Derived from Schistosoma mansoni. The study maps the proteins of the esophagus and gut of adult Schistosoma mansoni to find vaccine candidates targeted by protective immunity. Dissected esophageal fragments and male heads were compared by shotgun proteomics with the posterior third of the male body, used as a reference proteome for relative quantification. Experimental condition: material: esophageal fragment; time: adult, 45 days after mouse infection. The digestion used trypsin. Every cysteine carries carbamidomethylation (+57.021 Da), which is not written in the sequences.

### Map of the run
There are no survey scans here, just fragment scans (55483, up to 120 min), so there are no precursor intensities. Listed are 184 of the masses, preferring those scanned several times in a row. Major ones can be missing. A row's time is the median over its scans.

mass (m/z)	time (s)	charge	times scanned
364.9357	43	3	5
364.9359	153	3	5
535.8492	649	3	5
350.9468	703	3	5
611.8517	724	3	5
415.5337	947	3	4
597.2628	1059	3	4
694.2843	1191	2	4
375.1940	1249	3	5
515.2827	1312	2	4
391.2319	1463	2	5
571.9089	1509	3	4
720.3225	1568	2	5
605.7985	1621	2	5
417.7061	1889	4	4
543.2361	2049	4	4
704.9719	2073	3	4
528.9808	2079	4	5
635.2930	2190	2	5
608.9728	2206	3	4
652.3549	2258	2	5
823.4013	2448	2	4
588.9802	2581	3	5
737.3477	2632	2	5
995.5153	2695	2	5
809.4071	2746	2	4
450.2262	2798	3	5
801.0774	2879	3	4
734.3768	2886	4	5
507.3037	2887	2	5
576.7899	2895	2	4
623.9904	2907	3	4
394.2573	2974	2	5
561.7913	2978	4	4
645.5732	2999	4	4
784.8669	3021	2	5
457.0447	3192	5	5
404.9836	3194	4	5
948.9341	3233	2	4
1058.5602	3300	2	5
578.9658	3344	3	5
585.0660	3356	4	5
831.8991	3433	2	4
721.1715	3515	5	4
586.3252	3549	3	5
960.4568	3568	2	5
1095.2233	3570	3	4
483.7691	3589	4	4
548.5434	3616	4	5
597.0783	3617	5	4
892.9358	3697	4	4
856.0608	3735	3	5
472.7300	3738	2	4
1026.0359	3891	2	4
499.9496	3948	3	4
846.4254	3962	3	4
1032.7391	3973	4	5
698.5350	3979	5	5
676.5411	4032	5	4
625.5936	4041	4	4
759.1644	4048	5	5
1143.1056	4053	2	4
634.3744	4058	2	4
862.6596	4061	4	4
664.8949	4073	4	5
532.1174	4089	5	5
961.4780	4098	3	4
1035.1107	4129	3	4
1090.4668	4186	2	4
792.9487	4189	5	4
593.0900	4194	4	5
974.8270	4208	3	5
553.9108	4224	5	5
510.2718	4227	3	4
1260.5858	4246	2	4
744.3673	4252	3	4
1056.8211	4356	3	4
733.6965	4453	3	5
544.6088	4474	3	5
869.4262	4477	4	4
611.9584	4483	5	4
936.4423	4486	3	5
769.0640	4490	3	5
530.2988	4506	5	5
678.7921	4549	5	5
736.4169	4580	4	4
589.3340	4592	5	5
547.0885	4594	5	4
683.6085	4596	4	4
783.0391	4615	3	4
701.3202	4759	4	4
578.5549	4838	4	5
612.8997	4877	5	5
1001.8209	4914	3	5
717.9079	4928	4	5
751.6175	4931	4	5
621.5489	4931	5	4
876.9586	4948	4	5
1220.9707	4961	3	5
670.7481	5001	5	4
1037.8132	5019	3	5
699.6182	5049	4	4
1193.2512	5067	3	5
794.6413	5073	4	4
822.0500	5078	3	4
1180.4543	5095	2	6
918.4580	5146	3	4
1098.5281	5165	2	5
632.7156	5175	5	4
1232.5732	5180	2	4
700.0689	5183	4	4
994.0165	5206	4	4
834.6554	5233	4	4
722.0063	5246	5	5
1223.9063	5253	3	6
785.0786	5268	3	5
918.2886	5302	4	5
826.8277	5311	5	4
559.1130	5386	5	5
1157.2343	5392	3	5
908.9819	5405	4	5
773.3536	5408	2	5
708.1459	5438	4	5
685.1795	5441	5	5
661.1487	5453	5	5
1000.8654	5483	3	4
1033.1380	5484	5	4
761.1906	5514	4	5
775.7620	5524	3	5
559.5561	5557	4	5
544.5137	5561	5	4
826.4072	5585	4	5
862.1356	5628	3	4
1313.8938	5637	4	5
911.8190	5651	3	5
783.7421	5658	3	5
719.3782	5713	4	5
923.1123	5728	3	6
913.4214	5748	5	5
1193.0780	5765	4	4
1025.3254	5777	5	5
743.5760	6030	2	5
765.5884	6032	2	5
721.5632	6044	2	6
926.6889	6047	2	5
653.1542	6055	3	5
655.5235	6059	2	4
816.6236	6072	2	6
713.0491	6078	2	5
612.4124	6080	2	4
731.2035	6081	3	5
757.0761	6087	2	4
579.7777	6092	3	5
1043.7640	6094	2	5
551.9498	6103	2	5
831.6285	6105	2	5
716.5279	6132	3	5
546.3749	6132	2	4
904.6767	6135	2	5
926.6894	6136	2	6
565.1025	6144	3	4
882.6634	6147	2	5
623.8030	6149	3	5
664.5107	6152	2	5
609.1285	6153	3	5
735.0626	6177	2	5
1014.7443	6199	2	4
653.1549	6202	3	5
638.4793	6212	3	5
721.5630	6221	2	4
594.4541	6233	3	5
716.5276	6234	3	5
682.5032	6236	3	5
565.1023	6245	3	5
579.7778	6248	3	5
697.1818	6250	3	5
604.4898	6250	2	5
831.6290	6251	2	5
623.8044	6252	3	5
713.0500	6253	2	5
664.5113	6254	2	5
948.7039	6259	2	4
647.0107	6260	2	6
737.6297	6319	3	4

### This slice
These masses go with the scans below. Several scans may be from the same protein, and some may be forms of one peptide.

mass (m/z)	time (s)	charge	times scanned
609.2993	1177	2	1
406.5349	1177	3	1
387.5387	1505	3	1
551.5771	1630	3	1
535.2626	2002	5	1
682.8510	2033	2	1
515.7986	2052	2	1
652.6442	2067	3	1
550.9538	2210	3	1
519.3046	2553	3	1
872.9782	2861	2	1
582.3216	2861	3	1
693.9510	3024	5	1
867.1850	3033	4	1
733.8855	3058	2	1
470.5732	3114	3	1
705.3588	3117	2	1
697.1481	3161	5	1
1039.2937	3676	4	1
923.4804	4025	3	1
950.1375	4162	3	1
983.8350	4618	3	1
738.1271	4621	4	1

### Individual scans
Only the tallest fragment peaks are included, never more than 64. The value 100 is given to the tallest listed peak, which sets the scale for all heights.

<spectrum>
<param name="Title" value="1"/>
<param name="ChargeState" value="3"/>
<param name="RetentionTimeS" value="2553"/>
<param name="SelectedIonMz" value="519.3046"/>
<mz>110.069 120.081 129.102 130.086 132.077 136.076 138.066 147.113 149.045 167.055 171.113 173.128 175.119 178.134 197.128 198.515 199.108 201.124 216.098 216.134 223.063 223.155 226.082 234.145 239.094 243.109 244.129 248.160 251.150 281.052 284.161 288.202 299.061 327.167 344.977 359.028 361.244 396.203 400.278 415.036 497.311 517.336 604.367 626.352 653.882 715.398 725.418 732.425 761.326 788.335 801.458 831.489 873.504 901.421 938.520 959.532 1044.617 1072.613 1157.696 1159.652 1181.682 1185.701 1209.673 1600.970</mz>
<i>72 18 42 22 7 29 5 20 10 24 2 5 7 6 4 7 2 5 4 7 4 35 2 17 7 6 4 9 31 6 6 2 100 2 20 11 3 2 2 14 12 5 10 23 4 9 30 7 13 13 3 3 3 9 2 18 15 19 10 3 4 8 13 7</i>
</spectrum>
Peak assignments: 147.113 y1 +K; 248.160 y2 +T; 361.244 y3 +I; 517.336 y5 +GV; 604.367 y6 +S; 732.425 y7 +Q; 831.489 y8 +V; 626.352 b6; 725.418 b7 +V; 129.102 y1-H2O; 130.086 y1-NH3; 715.398 y7-NH3
Candidate: KPTLDAVVQSGVITK, probability 99%

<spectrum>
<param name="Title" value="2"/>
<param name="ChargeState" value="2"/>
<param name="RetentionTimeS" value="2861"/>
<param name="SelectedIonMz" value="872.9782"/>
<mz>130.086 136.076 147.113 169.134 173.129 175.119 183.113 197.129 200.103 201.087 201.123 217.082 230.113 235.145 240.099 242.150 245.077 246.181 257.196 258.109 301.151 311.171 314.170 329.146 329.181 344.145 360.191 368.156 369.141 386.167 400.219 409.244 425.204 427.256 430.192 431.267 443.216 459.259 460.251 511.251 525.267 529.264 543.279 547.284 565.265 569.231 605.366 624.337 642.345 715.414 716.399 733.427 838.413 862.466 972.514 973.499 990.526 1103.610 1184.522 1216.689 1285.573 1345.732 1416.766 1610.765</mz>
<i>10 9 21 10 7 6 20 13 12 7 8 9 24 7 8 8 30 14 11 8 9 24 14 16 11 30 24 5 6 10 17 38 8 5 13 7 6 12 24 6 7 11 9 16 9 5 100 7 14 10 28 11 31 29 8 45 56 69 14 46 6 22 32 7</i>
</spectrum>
Peak assignments: 147.113 y1 +K; 246.181 y2 +V; 409.244 y3 +Y; 605.366 y5 +PV; 733.427 y6 +Q; 862.466 y7 +E; 990.526 y8 +Q; 1103.610 y9 +I; 1216.689 y10 +L; 1345.732 y11 +E; 1416.766 y12 +A; 201.123 b2 +VT; 329.181 b3 +Q; 400.219 b4 +A; 529.264 b5 +E; 642.345 b6 +L; 130.086 y1-NH3; 716.399 y6-NH3; 972.514 y8-H2O; 973.499 y8-NH3; 183.113 b2-H2O; 311.171 b3-H2O; 511.251 b5-H2O; 624.337 b6-H2O; 173.129 a2; 169.134 int. PV-CO; 197.129 int. PV; 200.103 int. QA; 201.087 int. AE; 230.113 int. TQ; 240.099 int. QE-H2O; 242.150 int. IQ; 258.109 int. QE; 301.151 int. TQA; 314.170 int. AEL; 329.146 int. QAE; 360.191 int. PVY; 368.156 int. QEQ-H2O; 386.167 int. QEQ; 427.256 int. AELI; 430.192 int. TQAE; 459.259 int. PVYV; 136.076 imm(Y)
Candidate: VTQAELIQEQPVYVK, probability 99%

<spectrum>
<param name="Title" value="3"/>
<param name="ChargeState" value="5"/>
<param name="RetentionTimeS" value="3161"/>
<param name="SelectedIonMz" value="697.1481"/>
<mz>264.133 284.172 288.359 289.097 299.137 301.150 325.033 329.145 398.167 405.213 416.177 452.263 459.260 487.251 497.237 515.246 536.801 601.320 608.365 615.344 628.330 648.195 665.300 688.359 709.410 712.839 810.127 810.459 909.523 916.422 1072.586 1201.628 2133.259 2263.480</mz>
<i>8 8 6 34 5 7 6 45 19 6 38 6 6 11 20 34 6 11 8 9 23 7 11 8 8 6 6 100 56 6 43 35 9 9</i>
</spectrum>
Peak assignments: 284.172 y2 +HK; 452.263 y4 +PA; 608.365 y5 +R; 709.410 y6 +T; 810.459 y7 +T; 909.523 y8 +V; 1072.586 y9 +Y; 536.801 y9^2+; 1201.628 y10 +E; 601.320 y10^2+; 301.150 b3 +SVN; 416.177 b4 +D; 515.246 b5 +V; 628.330 b6 +I; 916.422 b8 +CQ; 398.167 b4-H2O; 497.237 b5-H2O; 487.251 a5; 289.097 int. CQ; 329.145 int. VND
Candidate: SVNDVICQVGQVNHEVSTQSVEYVTTRPAHK, probability 90%

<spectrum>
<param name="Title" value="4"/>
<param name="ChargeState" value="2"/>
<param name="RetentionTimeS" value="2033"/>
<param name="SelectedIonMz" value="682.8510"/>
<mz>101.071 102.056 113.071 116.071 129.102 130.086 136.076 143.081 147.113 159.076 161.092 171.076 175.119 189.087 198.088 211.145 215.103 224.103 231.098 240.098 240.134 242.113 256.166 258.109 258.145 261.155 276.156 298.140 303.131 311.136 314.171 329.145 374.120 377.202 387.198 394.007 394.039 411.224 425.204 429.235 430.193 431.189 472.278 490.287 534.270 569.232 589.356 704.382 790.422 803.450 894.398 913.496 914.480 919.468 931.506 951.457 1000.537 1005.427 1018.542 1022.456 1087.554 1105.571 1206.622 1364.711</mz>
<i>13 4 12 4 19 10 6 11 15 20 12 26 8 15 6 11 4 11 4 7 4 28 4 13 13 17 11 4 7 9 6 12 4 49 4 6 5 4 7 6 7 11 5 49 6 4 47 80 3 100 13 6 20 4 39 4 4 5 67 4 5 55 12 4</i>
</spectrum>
Peak assignments: 147.113 y1 +K; 276.156 y2 +E; 377.202 y3 +T; 490.287 y4 +L; 589.356 y5 +V; 704.382 y6 +D; 803.450 y7 +V; 931.506 y8 +Q; 1018.542 y9 +S; 1105.571 y10 +S; 1206.622 y11 +T; 159.076 b2 +AS; 129.102 y1-H2O; 130.086 y1-NH3; 258.145 y2-H2O; 472.278 y4-H2O; 913.496 y8-H2O; 914.480 y8-NH3; 1000.537 y9-H2O; 1087.554 y10-H2O; 242.113 b3-H2O; 329.145 b4-H2O; 161.092 int. ST-CO; 171.076 int. ST-H2O; 189.087 int. ST; 215.103 int. VD; 231.098 int. TE; 303.131 int. SSQ; 314.171 int. VDV; 429.235 int. DVLT; 430.193 int. SQVD; 101.071 imm(Q); 102.056 imm(E)
Candidate: ASTSSQVDVLTEK, probability 99%

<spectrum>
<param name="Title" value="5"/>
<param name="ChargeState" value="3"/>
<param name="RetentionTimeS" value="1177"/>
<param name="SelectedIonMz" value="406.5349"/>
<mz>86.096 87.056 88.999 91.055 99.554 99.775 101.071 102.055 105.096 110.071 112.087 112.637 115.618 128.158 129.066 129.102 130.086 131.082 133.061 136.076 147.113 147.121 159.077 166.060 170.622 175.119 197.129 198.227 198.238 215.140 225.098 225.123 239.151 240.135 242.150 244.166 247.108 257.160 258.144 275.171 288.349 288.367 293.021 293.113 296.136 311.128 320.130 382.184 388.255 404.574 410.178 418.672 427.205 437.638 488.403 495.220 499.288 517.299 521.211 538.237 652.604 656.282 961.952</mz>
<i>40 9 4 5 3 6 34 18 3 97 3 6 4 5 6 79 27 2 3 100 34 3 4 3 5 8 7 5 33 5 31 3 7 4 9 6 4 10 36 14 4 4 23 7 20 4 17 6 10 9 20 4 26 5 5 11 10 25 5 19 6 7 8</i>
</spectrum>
Peak assignments: 147.113 y1 +K; 275.171 y2 +Q; 388.255 y3 +I; 517.299 y4 +E; 225.098 b2 +HS; 296.136 b3 +A; 410.178 b4 +N; 538.237 b5 +Q; 129.102 y1-H2O; 130.086 y1-NH3; 257.160 y2-H2O; 258.144 y2-NH3; 499.288 y4-H2O; 521.211 b5-NH3; 382.184 a4; 131.082 int. SA-CO; 159.077 int. SA; 242.150 int. IQ; 293.113 int. YE; 86.096 imm(L/I); 87.056 imm(N); 101.071 imm(Q); 102.055 imm(E); 110.071 imm(H); 136.076 imm(Y)
Candidate: HSANQYEIQK, probability 99%

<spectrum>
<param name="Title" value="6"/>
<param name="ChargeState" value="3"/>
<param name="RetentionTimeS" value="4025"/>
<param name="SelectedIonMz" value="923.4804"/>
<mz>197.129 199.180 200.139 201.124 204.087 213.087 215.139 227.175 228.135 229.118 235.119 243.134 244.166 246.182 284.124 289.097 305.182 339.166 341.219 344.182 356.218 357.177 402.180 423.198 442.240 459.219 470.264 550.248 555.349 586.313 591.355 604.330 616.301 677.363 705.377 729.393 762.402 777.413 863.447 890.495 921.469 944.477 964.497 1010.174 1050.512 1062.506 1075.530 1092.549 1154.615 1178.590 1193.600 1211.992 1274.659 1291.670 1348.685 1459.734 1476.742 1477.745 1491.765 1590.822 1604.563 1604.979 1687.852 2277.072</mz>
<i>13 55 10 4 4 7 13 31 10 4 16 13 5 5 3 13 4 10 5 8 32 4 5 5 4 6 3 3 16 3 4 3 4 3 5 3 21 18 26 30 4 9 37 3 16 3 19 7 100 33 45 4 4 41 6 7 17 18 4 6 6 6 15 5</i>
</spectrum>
Peak assignments: 246.182 y2 +VK; 604.330 y5 +QTE; 705.377 y6 +T; 762.402 y7 +G; 863.447 y8 +T; 964.497 y9 +T; 1092.549 y10 +Q; 1193.600 y11 +T; 1477.745 y14 +GQV; 1590.822 y15 +I; 591.355 b5; 777.413 b7 +DA; 890.495 b8 +I; 1050.512 b9 +C; 1178.590 b10 +Q; 1291.670 b11 +I; 1348.685 b12 +G; 1476.742 b13 +Q; 586.313 y5-H2O; 344.182 y6-H2O^2+; 1075.530 y10-NH3; 1274.659 b11-NH3; 1459.734 b13-NH3; 944.477 b17-H2O^2+; 200.139 int. QV-CO; 201.124 int. VT; 228.135 int. QV; 229.118 int. LD; 289.097 int. CQ; 402.180 int. ICQ
Candidate: KYSVLDAICQIGQVTQTTGTQTEVK, probability 99%
Apparently also in the isolation window: IIEINLDTLEPHVNGPFTPDLAHPISQLSSHASK, 4+, precursor 923.48. Ions: 227.175 b2; 305.182 y3; 356.218 b3; 442.240 y4; 616.301 y6; 729.393 y7; 1154.615 y11

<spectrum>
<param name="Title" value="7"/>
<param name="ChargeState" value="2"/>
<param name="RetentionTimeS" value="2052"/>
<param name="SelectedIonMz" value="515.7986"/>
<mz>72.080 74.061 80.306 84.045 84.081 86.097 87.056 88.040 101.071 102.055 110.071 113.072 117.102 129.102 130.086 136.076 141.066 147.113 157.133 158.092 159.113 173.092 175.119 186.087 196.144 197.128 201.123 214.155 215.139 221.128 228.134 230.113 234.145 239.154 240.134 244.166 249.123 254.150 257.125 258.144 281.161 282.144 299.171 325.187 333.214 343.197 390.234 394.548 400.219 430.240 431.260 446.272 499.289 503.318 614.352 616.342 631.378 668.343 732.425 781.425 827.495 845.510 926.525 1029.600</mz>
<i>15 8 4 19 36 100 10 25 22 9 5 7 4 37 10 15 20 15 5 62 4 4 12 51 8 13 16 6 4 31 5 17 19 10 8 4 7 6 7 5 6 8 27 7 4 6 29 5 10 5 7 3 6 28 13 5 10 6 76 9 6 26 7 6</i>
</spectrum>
Peak assignments: 147.113 y1 +K; 234.145 y2 +S; 333.214 y3 +V; 390.234 y4 +G; 503.318 y5 +I; 631.378 y6 +Q; 732.425 y7 +T; 845.510 y8 +I; 186.087 b2 +NA; 299.171 b3 +I; 400.219 b4 +T; 129.102 y1-H2O; 130.086 y1-NH3; 614.352 y6-NH3; 827.495 y8-H2O; 281.161 b3-H2O; 282.144 b3-NH3; 87.056 a1; 158.092 a2; 197.128 int. IT-H2O; 215.139 int. IT; 230.113 int. TQ; 325.187 int. ITQ-H2O; 343.197 int. ITQ; 72.080 imm(V); 74.061 imm(T); 84.045 imm(Q-NH3); 84.081 imm(K-NH3); 86.097 imm(L/I); 101.071 imm(Q)
Candidate: NAITQIGVSK, probability 99%

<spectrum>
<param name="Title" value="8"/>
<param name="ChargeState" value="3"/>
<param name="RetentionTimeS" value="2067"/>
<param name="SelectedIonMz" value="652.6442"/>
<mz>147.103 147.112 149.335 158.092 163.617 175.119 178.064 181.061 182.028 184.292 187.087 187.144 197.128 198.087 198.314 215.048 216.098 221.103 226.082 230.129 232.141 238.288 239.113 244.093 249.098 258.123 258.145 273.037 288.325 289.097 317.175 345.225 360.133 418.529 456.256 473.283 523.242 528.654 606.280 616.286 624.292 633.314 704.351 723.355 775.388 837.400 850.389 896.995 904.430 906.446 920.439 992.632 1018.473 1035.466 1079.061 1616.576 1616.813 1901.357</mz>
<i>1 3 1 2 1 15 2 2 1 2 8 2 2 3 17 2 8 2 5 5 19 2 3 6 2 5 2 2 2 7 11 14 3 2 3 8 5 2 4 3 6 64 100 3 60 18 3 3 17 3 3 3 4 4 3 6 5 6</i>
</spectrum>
Peak assignments: 175.119 y1 +R; 232.141 y2 +G; 345.225 y3 +I; 473.283 y4 +Q; 633.314 y5 +C; 704.351 y6 +A; 775.388 y7 +A; 904.430 y8 +E; 1018.473 y9 +N; 258.123 b2 +AW; 523.242 b4 +QH; 624.292 b5 +T; 723.355 b6 +V; 837.400 b7 +N; 158.092 y1-NH3; 456.256 y4-NH3; 616.286 y5-NH3; 606.280 b5-H2O; 920.439 b8-H2O; 1035.466 b9-NH3; 230.129 a2; 198.087 int. NT-H2O; 216.098 int. NT; 221.103 int. HT-H2O; 226.082 int. NE-H2O; 239.113 int. HT; 244.093 int. NE; 289.097 int. CQ; 360.133 int. ACQ
Candidate: AWQHTVNTNEAACQIGR, probability 99%

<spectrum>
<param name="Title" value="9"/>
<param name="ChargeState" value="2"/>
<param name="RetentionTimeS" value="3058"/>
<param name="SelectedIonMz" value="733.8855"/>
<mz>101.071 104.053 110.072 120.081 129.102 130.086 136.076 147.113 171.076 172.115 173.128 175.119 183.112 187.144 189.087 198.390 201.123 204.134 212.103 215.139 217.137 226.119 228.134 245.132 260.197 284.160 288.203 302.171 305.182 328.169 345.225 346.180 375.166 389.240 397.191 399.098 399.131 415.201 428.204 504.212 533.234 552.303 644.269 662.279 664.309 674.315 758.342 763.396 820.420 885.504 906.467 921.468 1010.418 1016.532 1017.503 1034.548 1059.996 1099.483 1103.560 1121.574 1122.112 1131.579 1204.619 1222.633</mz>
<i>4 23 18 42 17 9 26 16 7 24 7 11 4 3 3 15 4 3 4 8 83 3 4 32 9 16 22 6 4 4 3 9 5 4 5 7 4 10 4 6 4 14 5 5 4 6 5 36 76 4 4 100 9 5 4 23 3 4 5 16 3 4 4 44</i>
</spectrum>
Peak assignments: 147.113 y1 +K; 260.197 y2 +L; 389.240 y3 +E; 552.303 y4 +Y; 763.396 y6 +PN; 820.420 y7 +G; 921.468 y8 +T; 1034.548 y9 +L; 1121.574 y10 +S; 1222.633 y11 +T; 245.132 b2 +ML; 346.180 b3 +T; 129.102 y1-H2O; 130.086 y1-NH3; 1016.532 y9-H2O; 1204.619 y11-H2O; 328.169 b3-H2O; 415.201 b4-H2O; 217.137 a2; 171.076 int. TS-H2O; 173.128 int. SL-CO; 183.112 int. SL-H2O; 187.144 int. LT-CO; 189.087 int. TS; 201.123 int. SL; 212.103 int. PN; 215.139 int. LT; 284.160 int. LTS-H2O; 302.171 int. LTS; 375.166 int. PNY; 504.212 int. PNYE; 104.053 imm(M); 136.076 imm(Y)
Candidate: MLTSLTGPNYELK, probability 99%

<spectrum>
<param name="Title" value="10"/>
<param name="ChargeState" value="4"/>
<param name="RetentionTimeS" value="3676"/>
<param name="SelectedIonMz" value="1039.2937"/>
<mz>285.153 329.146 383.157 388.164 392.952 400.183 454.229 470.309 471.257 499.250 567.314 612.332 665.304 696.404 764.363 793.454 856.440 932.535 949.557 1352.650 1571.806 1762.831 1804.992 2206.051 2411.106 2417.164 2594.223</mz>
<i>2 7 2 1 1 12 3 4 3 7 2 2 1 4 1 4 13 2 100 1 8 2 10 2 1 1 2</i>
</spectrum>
Peak assignments: 470.309 y4; 696.404 y6 +PE; 949.557 y8 +PR; 1804.992 y17; 285.153 b3 +AVN; 400.183 b4 +D; 499.250 b5 +V; 612.332 b6 +I; 932.535 y8-NH3; 383.157 b4-NH3; 471.257 a5; 329.146 int. VND; 388.164 int. CQV
Candidate: AVNDVICQVGQVNHEVSTQTGIPSTISVGVDPRPEVPVR, probability 60%

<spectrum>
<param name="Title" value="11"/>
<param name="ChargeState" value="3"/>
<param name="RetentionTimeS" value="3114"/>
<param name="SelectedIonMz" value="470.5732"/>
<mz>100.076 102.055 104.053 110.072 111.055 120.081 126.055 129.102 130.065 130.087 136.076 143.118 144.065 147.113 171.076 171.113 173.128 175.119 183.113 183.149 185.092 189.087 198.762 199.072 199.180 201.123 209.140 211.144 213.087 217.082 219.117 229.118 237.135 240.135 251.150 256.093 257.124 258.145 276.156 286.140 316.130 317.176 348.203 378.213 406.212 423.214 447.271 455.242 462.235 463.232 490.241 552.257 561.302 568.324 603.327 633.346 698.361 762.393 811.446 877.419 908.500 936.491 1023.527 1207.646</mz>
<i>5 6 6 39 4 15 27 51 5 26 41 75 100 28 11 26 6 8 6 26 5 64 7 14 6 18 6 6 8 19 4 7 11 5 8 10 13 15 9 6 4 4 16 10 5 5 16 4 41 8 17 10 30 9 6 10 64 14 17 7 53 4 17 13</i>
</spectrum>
Peak assignments: 147.113 y1 +K; 276.156 y2 +E; 462.235 y3 +W; 561.302 y4 +V; 698.361 y5 +H; 811.446 y6 +I; 908.500 y7 +P; 1023.527 y8 +D; 217.082 b2 +DT; 129.102 y1-H2O; 130.087 y1-NH3; 258.145 y2-H2O; 199.072 b2-H2O; 256.093 b3-H2O; 189.087 a2; 286.140 int. GID; 348.203 int. PIH; 423.214 int. HVW; 447.271 int. PIHV; 463.232 int. DPIH; 552.257 int. HVWE; 633.346 int. PIHVW; 762.393 int. PIHVWE; 102.055 imm(E); 110.072 imm(H)
Candidate: DTGIDPIHVWEK, probability 99%

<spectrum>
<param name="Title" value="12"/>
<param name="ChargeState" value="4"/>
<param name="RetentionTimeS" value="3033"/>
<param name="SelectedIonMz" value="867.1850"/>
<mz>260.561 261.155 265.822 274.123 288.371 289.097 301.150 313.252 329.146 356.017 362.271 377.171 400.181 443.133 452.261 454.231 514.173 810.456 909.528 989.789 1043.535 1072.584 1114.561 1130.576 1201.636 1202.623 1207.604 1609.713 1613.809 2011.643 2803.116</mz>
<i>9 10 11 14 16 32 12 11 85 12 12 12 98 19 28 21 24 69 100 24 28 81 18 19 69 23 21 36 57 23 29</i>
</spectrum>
Peak assignments: 452.261 y4; 810.456 y7 +TTR; 909.528 y8 +V; 1072.584 y9 +Y; 1201.636 y10 +E; 400.181 b4; 274.123 int. IC; 289.097 int. CQ; 329.146 int. VND
Candidate: AVNDVICQVGQVNHEVSTQSVEYVTTRPAHK, probability 60%

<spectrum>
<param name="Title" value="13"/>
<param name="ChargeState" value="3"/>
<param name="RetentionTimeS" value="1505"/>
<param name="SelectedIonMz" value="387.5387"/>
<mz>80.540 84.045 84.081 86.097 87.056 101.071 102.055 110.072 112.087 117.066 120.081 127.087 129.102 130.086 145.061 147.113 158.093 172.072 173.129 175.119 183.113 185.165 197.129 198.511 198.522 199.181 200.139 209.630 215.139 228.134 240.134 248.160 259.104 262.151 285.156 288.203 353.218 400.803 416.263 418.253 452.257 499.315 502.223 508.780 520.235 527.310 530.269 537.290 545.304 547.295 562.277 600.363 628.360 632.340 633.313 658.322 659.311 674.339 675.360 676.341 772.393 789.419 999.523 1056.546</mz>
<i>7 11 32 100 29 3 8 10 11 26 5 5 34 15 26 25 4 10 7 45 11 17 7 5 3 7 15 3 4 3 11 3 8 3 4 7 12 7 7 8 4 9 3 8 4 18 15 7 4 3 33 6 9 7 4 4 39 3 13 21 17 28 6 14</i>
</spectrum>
Peak assignments: 175.119 y1 +R; 418.253 y3 +SR; 209.630 y3^2+; 547.295 y4 +E; 676.341 y5 +E; 789.419 y6 +L; 508.780 y8^2+ +NL; 537.290 y9^2+ +G; 145.061 b2 +SG; 259.104 b3 +N; 158.093 y1-NH3; 530.269 y4-NH3; 658.322 y5-H2O; 659.311 y5-NH3; 772.393 y6-NH3; 999.523 y8-NH3; 1056.546 y9-NH3; 117.066 a2; 172.072 int. GN; 200.139 int. NL-CO; 228.134 int. NL; 285.156 int. GNL; 502.223 int. EESR; 84.045 imm(E-H2O); 86.097 imm(L/I); 87.056 imm(N); 102.055 imm(E); 112.087 imm(R-NH3)
Candidate: SGNLLEESRR, probability 99%

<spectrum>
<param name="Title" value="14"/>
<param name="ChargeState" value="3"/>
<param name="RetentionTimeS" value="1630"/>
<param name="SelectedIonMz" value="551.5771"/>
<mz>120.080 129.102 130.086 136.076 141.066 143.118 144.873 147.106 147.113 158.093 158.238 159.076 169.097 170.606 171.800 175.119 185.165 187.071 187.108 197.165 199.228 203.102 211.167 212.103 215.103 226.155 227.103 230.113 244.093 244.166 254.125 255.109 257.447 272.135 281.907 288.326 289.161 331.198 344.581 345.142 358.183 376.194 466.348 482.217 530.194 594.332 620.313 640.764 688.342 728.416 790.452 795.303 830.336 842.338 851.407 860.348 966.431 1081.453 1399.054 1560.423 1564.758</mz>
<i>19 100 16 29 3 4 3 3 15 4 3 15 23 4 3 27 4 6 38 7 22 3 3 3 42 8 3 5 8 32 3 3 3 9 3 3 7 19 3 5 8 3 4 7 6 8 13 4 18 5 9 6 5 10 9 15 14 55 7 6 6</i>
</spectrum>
Peak assignments: 147.113 y1 +K; 244.166 y2 +P; 331.198 y3 +S; 688.342 y6 +HGY; 851.407 y7 +Y; 966.431 y8 +D; 1081.453 y9 +D; 215.103 b2 +VD; 129.102 y1-H2O; 130.086 y1-NH3; 226.155 y2-H2O; 187.108 a2; 212.103 int. AGT-H2O; 230.113 int. AGT; 244.093 int. DAG; 345.142 int. TQD; 136.076 imm(Y)
Candidate: VDAGTQDDYHGYSPK, probability 99%

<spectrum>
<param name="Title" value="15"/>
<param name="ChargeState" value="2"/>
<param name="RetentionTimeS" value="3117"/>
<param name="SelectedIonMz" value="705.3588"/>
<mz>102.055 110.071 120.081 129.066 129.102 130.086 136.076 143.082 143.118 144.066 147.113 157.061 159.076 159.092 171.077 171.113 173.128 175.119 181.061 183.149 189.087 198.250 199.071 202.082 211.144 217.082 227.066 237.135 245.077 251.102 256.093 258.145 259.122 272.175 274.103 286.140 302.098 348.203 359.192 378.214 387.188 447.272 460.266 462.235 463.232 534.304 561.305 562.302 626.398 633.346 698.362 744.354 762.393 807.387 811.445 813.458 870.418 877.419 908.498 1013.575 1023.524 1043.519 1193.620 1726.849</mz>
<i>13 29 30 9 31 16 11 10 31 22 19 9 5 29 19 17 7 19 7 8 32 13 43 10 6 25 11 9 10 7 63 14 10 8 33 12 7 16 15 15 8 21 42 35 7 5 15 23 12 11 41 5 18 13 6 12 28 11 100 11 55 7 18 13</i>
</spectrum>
The same neutral mass as scan 11, in a different charge state and at about the same time. The peaks in common include that scan's b2, y1, y3, y4, y5, y6, y7 and y8.
Peak assignments: 147.113 y1 +K; 462.235 y3 +WE; 561.305 y4 +V; 698.362 y5 +H; 811.445 y6 +I; 908.498 y7 +P; 1023.524 y8 +D; 1193.620 y10 +GI; 217.082 b2 +DT; 274.103 b3 +G; 387.188 b4 +I; 129.102 y1-H2O; 130.086 y1-NH3; 258.145 y2-H2O; 199.071 b2-H2O; 256.093 b3-H2O; 189.087 a2; 359.192 a4; 143.118 int. GI-CO; 159.076 int. TG; 171.113 int. GI; 183.149 int. PI-CO; 211.144 int. PI; 237.135 int. HV; 286.140 int. GID; 348.203 int. PIH; 447.272 int. PIHV; 463.232 int. DPIH; 633.346 int. PIHVW; 762.393 int. PIHVWE; 102.055 imm(E); 110.071 imm(H); 159.092 imm(W)
Candidate: DTGIDPIHVWEK, probability 99%

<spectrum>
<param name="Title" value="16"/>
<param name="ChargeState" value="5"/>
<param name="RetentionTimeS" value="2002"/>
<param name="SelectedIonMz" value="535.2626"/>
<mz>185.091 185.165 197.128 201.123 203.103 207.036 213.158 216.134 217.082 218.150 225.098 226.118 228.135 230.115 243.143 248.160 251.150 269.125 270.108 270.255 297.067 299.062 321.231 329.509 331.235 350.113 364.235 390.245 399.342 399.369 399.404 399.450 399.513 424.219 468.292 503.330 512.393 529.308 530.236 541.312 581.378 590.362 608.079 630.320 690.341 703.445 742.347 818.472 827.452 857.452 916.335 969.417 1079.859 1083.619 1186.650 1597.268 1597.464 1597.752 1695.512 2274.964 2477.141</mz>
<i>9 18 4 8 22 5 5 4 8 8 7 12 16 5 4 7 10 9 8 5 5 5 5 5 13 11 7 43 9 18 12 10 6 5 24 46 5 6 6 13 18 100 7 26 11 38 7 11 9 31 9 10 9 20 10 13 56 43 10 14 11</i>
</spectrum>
Peak assignments: 390.245 y3 +SKR; 503.330 y4 +I; 590.362 y5 +S; 703.445 y6 +L; 818.472 y7 +D; 203.103 b2 +TT; 185.091 b2-H2O
Candidate: TTGTQISHDDGDGGRNEIDLSISKR, probability 90%

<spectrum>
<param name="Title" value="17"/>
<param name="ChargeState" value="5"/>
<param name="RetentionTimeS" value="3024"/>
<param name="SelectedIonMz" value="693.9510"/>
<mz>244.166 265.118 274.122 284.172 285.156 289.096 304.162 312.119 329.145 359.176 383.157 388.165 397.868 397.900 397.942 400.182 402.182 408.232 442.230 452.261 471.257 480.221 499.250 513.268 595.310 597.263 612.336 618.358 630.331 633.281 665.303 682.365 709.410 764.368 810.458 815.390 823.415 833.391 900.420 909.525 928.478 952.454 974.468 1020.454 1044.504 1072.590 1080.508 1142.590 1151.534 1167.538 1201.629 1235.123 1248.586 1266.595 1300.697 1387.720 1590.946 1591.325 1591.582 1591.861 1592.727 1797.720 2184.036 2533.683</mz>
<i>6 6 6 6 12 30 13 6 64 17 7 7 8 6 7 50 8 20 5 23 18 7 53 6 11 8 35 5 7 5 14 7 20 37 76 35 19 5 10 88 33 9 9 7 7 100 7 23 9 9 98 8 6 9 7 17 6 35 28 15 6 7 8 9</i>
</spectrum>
Peak assignments: 284.172 y2 +HK; 452.261 y4 +PA; 709.410 y6 +TR; 810.458 y7 +T; 909.525 y8 +V; 1072.590 y9 +Y; 1201.629 y10 +E; 1300.697 y11 +V; 1387.720 y12 +S; 285.156 b3 +AVN; 400.182 b4 +D; 499.250 b5 +V; 612.336 b6 +I; 900.420 b8 +CQ; 383.157 b4-NH3; 595.310 b6-NH3; 1167.538 b11-NH3; 471.257 a5; 274.122 int. IC; 289.096 int. CQ; 329.145 int. VND; 388.165 int. CQV; 402.182 int. ICQ; 442.230 int. NDVI; 480.221 int. VNHE
Candidate: AVNDVICQVGQVNHEVSTQSVEYVTTRPAHK, probability 90%

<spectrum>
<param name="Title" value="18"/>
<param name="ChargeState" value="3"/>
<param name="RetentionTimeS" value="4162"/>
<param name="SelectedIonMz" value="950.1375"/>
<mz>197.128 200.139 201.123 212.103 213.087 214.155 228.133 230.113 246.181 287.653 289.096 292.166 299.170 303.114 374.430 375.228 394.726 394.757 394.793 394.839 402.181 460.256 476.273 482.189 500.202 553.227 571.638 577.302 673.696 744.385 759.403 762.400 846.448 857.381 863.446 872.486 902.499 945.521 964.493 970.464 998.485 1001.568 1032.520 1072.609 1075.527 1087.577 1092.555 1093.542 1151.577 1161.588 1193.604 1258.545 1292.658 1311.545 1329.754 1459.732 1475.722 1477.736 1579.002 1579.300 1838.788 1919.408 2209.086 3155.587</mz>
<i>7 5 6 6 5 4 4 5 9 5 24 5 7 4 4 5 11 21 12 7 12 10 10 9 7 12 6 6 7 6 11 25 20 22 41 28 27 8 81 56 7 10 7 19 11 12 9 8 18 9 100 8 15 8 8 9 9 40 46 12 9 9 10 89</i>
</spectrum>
Compared with scan 6, this peptide measures about 79.97 Da heavier. Recurring here: scan 6's y2, y7, y8, y9, y10, y11 and y14. Shifted by that mass: that scan's b7 to 857.381, b8 to 970.464, b10 to 1258.545.
Peak assignments: 246.181 y2 +VK; 375.228 y3 +E; 476.273 y4 +T; 762.400 y7 +GTQ; 863.446 y8 +T; 964.493 y9 +T; 1092.555 y10 +Q; 1193.604 y11 +T; 1292.658 y12 +V; 1477.736 y14 +GQ; 292.166 b2 +KY; 857.381 b7; 970.464 b8 +I; 1258.545 b10 +CQ; 744.385 y7-H2O; 1075.527 y10-NH3; 1459.732 y14-H2O; 460.256 b4-H3PO4; 759.403 b7-H3PO4; 872.486 b8-H3PO4; 1032.520 b9-H3PO4; 200.139 int. QV-CO; 201.123 int. VT; 212.103 int. TQ-H2O; 228.133 int. QV; 230.113 int. TQ; 289.096 int. CQ; 299.170 int. QIG; 402.181 int. ICQ
Candidate: KYS[Phospho]VLDAICQIGQVTQTTGTQTEVK, probability 85%

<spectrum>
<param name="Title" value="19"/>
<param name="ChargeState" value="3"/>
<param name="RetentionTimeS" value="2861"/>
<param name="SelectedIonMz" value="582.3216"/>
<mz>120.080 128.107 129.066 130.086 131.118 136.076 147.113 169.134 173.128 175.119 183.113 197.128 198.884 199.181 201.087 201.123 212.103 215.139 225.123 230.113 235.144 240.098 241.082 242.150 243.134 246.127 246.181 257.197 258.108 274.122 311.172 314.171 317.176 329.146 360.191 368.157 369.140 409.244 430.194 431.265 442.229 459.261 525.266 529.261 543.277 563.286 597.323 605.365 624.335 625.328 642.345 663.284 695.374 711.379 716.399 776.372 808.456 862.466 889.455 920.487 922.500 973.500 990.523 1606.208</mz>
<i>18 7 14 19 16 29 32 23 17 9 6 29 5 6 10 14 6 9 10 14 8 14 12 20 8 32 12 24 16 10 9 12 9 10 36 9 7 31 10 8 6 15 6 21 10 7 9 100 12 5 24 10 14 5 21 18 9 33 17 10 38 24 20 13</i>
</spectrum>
Same neutral mass as scan 2, at another charge and at about the same time. The peaks in common include scan 2's b5, b6, y1, y2, y3, y5, y7 and y8.
Peak assignments: 147.113 y1 +K; 246.181 y2 +V; 409.244 y3 +Y; 605.365 y5 +PV; 862.466 y7 +EQ; 990.523 y8 +Q; 201.123 b2 +VT; 529.261 b5 +QAE; 642.345 b6 +L; 130.086 y1-NH3; 716.399 y6-NH3; 973.500 y8-NH3; 183.113 b2-H2O; 311.172 b3-H2O; 624.335 b6-H2O; 173.128 a2; 169.134 int. PV-CO; 197.128 int. PV; 201.087 int. AE; 212.103 int. TQ-H2O; 215.139 int. EL-CO; 225.123 int. EL-H2O; 230.113 int. TQ; 240.098 int. QE-H2O; 242.150 int. IQ; 243.134 int. EL; 258.108 int. QE; 314.171 int. AEL; 329.146 int. QAE; 360.191 int. PVY; 430.194 int. TQAE; 442.229 int. QAEL; 459.261 int. PVYV; 136.076 imm(Y)
Candidate: VTQAELIQEQPVYVK, probability 99%

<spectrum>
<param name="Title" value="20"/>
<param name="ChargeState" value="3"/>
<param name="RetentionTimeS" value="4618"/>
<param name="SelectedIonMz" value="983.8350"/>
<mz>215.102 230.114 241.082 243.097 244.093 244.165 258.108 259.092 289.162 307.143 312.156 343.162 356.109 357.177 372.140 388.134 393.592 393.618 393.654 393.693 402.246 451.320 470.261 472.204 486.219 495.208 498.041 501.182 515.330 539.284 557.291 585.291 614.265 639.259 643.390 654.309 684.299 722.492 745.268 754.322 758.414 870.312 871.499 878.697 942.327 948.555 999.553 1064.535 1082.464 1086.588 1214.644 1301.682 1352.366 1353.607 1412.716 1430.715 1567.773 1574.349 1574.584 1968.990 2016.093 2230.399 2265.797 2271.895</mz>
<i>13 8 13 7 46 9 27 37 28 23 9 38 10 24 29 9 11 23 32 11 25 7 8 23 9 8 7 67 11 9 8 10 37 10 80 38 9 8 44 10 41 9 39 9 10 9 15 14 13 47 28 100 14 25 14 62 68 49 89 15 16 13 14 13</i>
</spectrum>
Peak assignments: 289.162 y2 +NR; 402.246 y3 +I; 515.330 y4 +L; 643.390 y5 +Q; 758.414 y6 +D; 871.499 y7 +L; 999.553 y8 +Q; 1086.588 y9 +S; 1214.644 y10 +Q; 1301.682 y11 +S; 1430.715 y12 +E; 1567.773 y13 +H; 215.102 b2 +VD; 343.162 b3 +Q; 472.204 b4 +E; 585.291 b5 +L; 1412.716 y12-H2O; 654.309 b6-H2O; 557.291 a5; 230.114 int. QE-CO; 244.093 int. DQ; 258.108 int. QE; 357.177 int. IDQ; 470.261 int. LIDQ; 486.219 int. DQEL
Candidate: VDQELSLIDQLQHESQSQLDQLINR, probability 99%

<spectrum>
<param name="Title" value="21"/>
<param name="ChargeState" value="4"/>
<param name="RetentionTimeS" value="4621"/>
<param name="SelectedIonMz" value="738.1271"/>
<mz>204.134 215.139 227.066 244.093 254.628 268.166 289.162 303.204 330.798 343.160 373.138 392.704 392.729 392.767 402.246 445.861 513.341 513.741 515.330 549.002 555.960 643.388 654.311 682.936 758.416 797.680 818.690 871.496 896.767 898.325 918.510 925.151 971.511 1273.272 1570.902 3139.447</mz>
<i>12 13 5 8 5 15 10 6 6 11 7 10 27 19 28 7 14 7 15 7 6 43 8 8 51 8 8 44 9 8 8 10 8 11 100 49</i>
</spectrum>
Same neutral mass as scan 20, in a different charge state and at about the same time. The peaks in common include that scan's b3, y2, y3, y4, y5, y6 and y7.
Peak assignments: 289.162 y2 +NR; 402.246 y3 +I; 515.330 y4 +L; 643.388 y5 +Q; 758.416 y6 +D; 871.496 y7 +L; 343.160 b3 +VDQ; 654.311 b6-H2O; 373.138 int. DQE
Candidate: VDQELSLIDQLQHESQSQLDQLINR, probability 90%

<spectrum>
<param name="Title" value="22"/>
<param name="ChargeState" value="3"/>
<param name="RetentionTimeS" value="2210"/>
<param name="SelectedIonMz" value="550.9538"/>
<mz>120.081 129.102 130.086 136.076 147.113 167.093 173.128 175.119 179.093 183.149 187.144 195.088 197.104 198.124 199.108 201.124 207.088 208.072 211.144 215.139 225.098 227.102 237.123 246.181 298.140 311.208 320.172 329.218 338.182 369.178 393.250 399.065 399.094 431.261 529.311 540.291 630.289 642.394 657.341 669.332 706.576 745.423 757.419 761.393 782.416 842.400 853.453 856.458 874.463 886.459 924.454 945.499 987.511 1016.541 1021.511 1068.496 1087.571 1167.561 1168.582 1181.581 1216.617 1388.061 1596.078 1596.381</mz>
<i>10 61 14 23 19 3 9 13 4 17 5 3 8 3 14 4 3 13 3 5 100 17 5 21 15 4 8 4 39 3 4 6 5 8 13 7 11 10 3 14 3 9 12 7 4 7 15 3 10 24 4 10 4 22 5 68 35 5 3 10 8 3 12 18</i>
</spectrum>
Peak assignments: 147.113 y1 +K; 246.181 y2 +V; 745.423 y6; 874.463 y7 +E; 945.499 y8 +A; 1016.541 y9 +A; 1087.571 y10 +A; 1216.617 y11 +E; 657.341 y12^2+ +P; 782.416 y14^2+ +HL; 225.098 b2 +SH; 338.182 b3 +L; 129.102 y1-H2O; 130.086 y1-NH3; 856.458 y7-H2O; 207.088 b2-H2O; 320.172 b3-H2O; 197.104 a2; 298.140 int. PEA; 369.178 int. PEAA
Candidate: SHLPEAAAEIRDDVK, probability 99%

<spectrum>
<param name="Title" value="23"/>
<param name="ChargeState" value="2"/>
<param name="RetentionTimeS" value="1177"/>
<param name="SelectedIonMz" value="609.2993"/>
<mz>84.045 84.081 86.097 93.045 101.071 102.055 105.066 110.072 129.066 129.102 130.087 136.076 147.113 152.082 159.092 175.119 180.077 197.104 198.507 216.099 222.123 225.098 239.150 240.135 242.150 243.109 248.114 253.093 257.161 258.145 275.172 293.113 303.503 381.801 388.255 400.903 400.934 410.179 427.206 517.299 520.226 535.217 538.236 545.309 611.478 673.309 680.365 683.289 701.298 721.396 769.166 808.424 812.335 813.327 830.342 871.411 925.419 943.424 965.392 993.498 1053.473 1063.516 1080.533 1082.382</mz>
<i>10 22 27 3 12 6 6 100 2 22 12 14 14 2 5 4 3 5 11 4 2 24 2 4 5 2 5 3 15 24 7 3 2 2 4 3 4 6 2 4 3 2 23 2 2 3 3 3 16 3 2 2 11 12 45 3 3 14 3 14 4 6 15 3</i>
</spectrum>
The same neutral mass as scan 5, at another charge and at about the same time. Recurring here: scan 5's b2, b4, b5, y1, y2, y3 and y4.
Peak assignments: 147.113 y1 +K; 275.172 y2 +Q; 388.255 y3 +I; 517.299 y4 +E; 680.365 y5 +Y; 808.424 y6 +Q; 993.498 y8 +AN; 1080.533 y9 +S; 225.098 b2 +HS; 410.179 b4 +AN; 538.236 b5 +Q; 701.298 b6 +Y; 830.342 b7 +E; 943.424 b8 +I; 129.102 y1-H2O; 130.087 y1-NH3; 257.161 y2-H2O; 258.145 y2-NH3; 520.226 b5-H2O; 683.289 b6-H2O; 812.335 b7-H2O; 925.419 b8-H2O; 1053.473 b9-H2O; 197.104 a2; 673.309 a6; 242.150 int. IQ; 243.109 int. NQ; 293.113 int. YE; 535.217 int. NQYE; 84.045 imm(E-H2O); 84.081 imm(K-NH3); 86.097 imm(L/I); 101.071 imm(Q); 102.055 imm(E); 110.072 imm(H); 136.076 imm(Y)
Candidate: HSANQYEIQK, probability 99%

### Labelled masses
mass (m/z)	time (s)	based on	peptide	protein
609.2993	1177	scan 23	HSANQYEIQK	SH3_10 domain-containing protein (A0A5K4F489)
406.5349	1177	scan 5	HSANQYEIQK	SH3_10 domain-containing protein (A0A5K4F489)
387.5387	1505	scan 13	SGNLLEESRR	SH3_10 domain-containing protein (A0A5K4F489)
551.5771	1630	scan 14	VDAGTQDDYHGYSPK	SH3_10 domain-containing protein (A0A5K4F489)
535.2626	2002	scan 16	TTGTQISHDDGDGGRNEIDLSISKR	SH3_10 domain-containing protein (A0A5K4F489)
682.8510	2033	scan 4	ASTSSQVDVLTEK	SH3_10 domain-containing protein (A0A5K4F489)
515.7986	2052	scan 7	NAITQIGVSK	SH3_10 domain-containing protein (A0A5K4F489)
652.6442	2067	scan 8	AWQHTVNTNEAACQIGR	SH3_10 domain-containing protein (A0A5K4F489)
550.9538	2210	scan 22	SHLPEAAAEIRDDVK	SH3_10 domain-containing protein (A0A5K4F489)
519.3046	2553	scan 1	KPTLDAVVQSGVITK	SH3_10 domain-containing protein (A0A5K4F489)
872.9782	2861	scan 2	VTQAELIQEQPVYVK	SH3_10 domain-containing protein (A0A5K4F489)
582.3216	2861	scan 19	VTQAELIQEQPVYVK	SH3_10 domain-containing protein (A0A5K4F489)
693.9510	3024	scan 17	AVNDVICQVGQVNHEVSTQSVEYVTTRPAHK	SH3_10 domain-containing protein (A0A5K4F489)
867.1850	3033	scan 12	AVNDVICQVGQVNHEVSTQSVEYVTTRPAHK (uncertain)	SH3_10 domain-containing protein (A0A5K4F489), if the peptide is right
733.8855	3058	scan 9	MLTSLTGPNYELK	SH3_10 domain-containing protein (A0A5K4F489)
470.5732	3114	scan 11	DTGIDPIHVWEK	SH3_10 domain-containing protein (A0A5K4F489)
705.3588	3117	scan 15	DTGIDPIHVWEK	SH3_10 domain-containing protein (A0A5K4F489)
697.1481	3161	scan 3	SVNDVICQVGQVNHEVSTQSVEYVTTRPAHK	SH3_10 domain-containing protein (A0A5K4F489)
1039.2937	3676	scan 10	AVNDVICQVGQVNHEVSTQTGIPSTISVGVDPRPEVPVR (uncertain)	SH3_10 domain-containing protein (A0A5K4F489), if the peptide is right
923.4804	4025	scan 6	KYSVLDAICQIGQVTQTTGTQTEVK	SH3_10 domain-containing protein (A0A5K4F489)
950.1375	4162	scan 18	KYS[Phospho]VLDAICQIGQVTQTTGTQTEVK	SH3_10 domain-containing protein (A0A5K4F489)
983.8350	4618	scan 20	VDQELSLIDQLQHESQSQLDQLINR	SH3_10 domain-containing protein (A0A5K4F489)
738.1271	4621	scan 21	VDQELSLIDQLQHESQSQLDQLINR	SH3_10 domain-containing protein (A0A5K4F489)

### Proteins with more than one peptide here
- Scans 1, 2, 3, 4, 5, 6, 7, 8, 9, 11, 13, 14, 15, 16, 17, 18, 19, 20, 21, 22 and 23: 16 peptides of SH3_10 domain-containing protein (A0A5K4F489). These scans cover residues 58-72, 206-215, 244-256, 448-472, 558-582, 597-621, 654-668, 695-719, 737-753, 810-832, 840-882, 900-914 and 1006-1036 of its 2426 residues. Scans 10 and 12 may belong here too.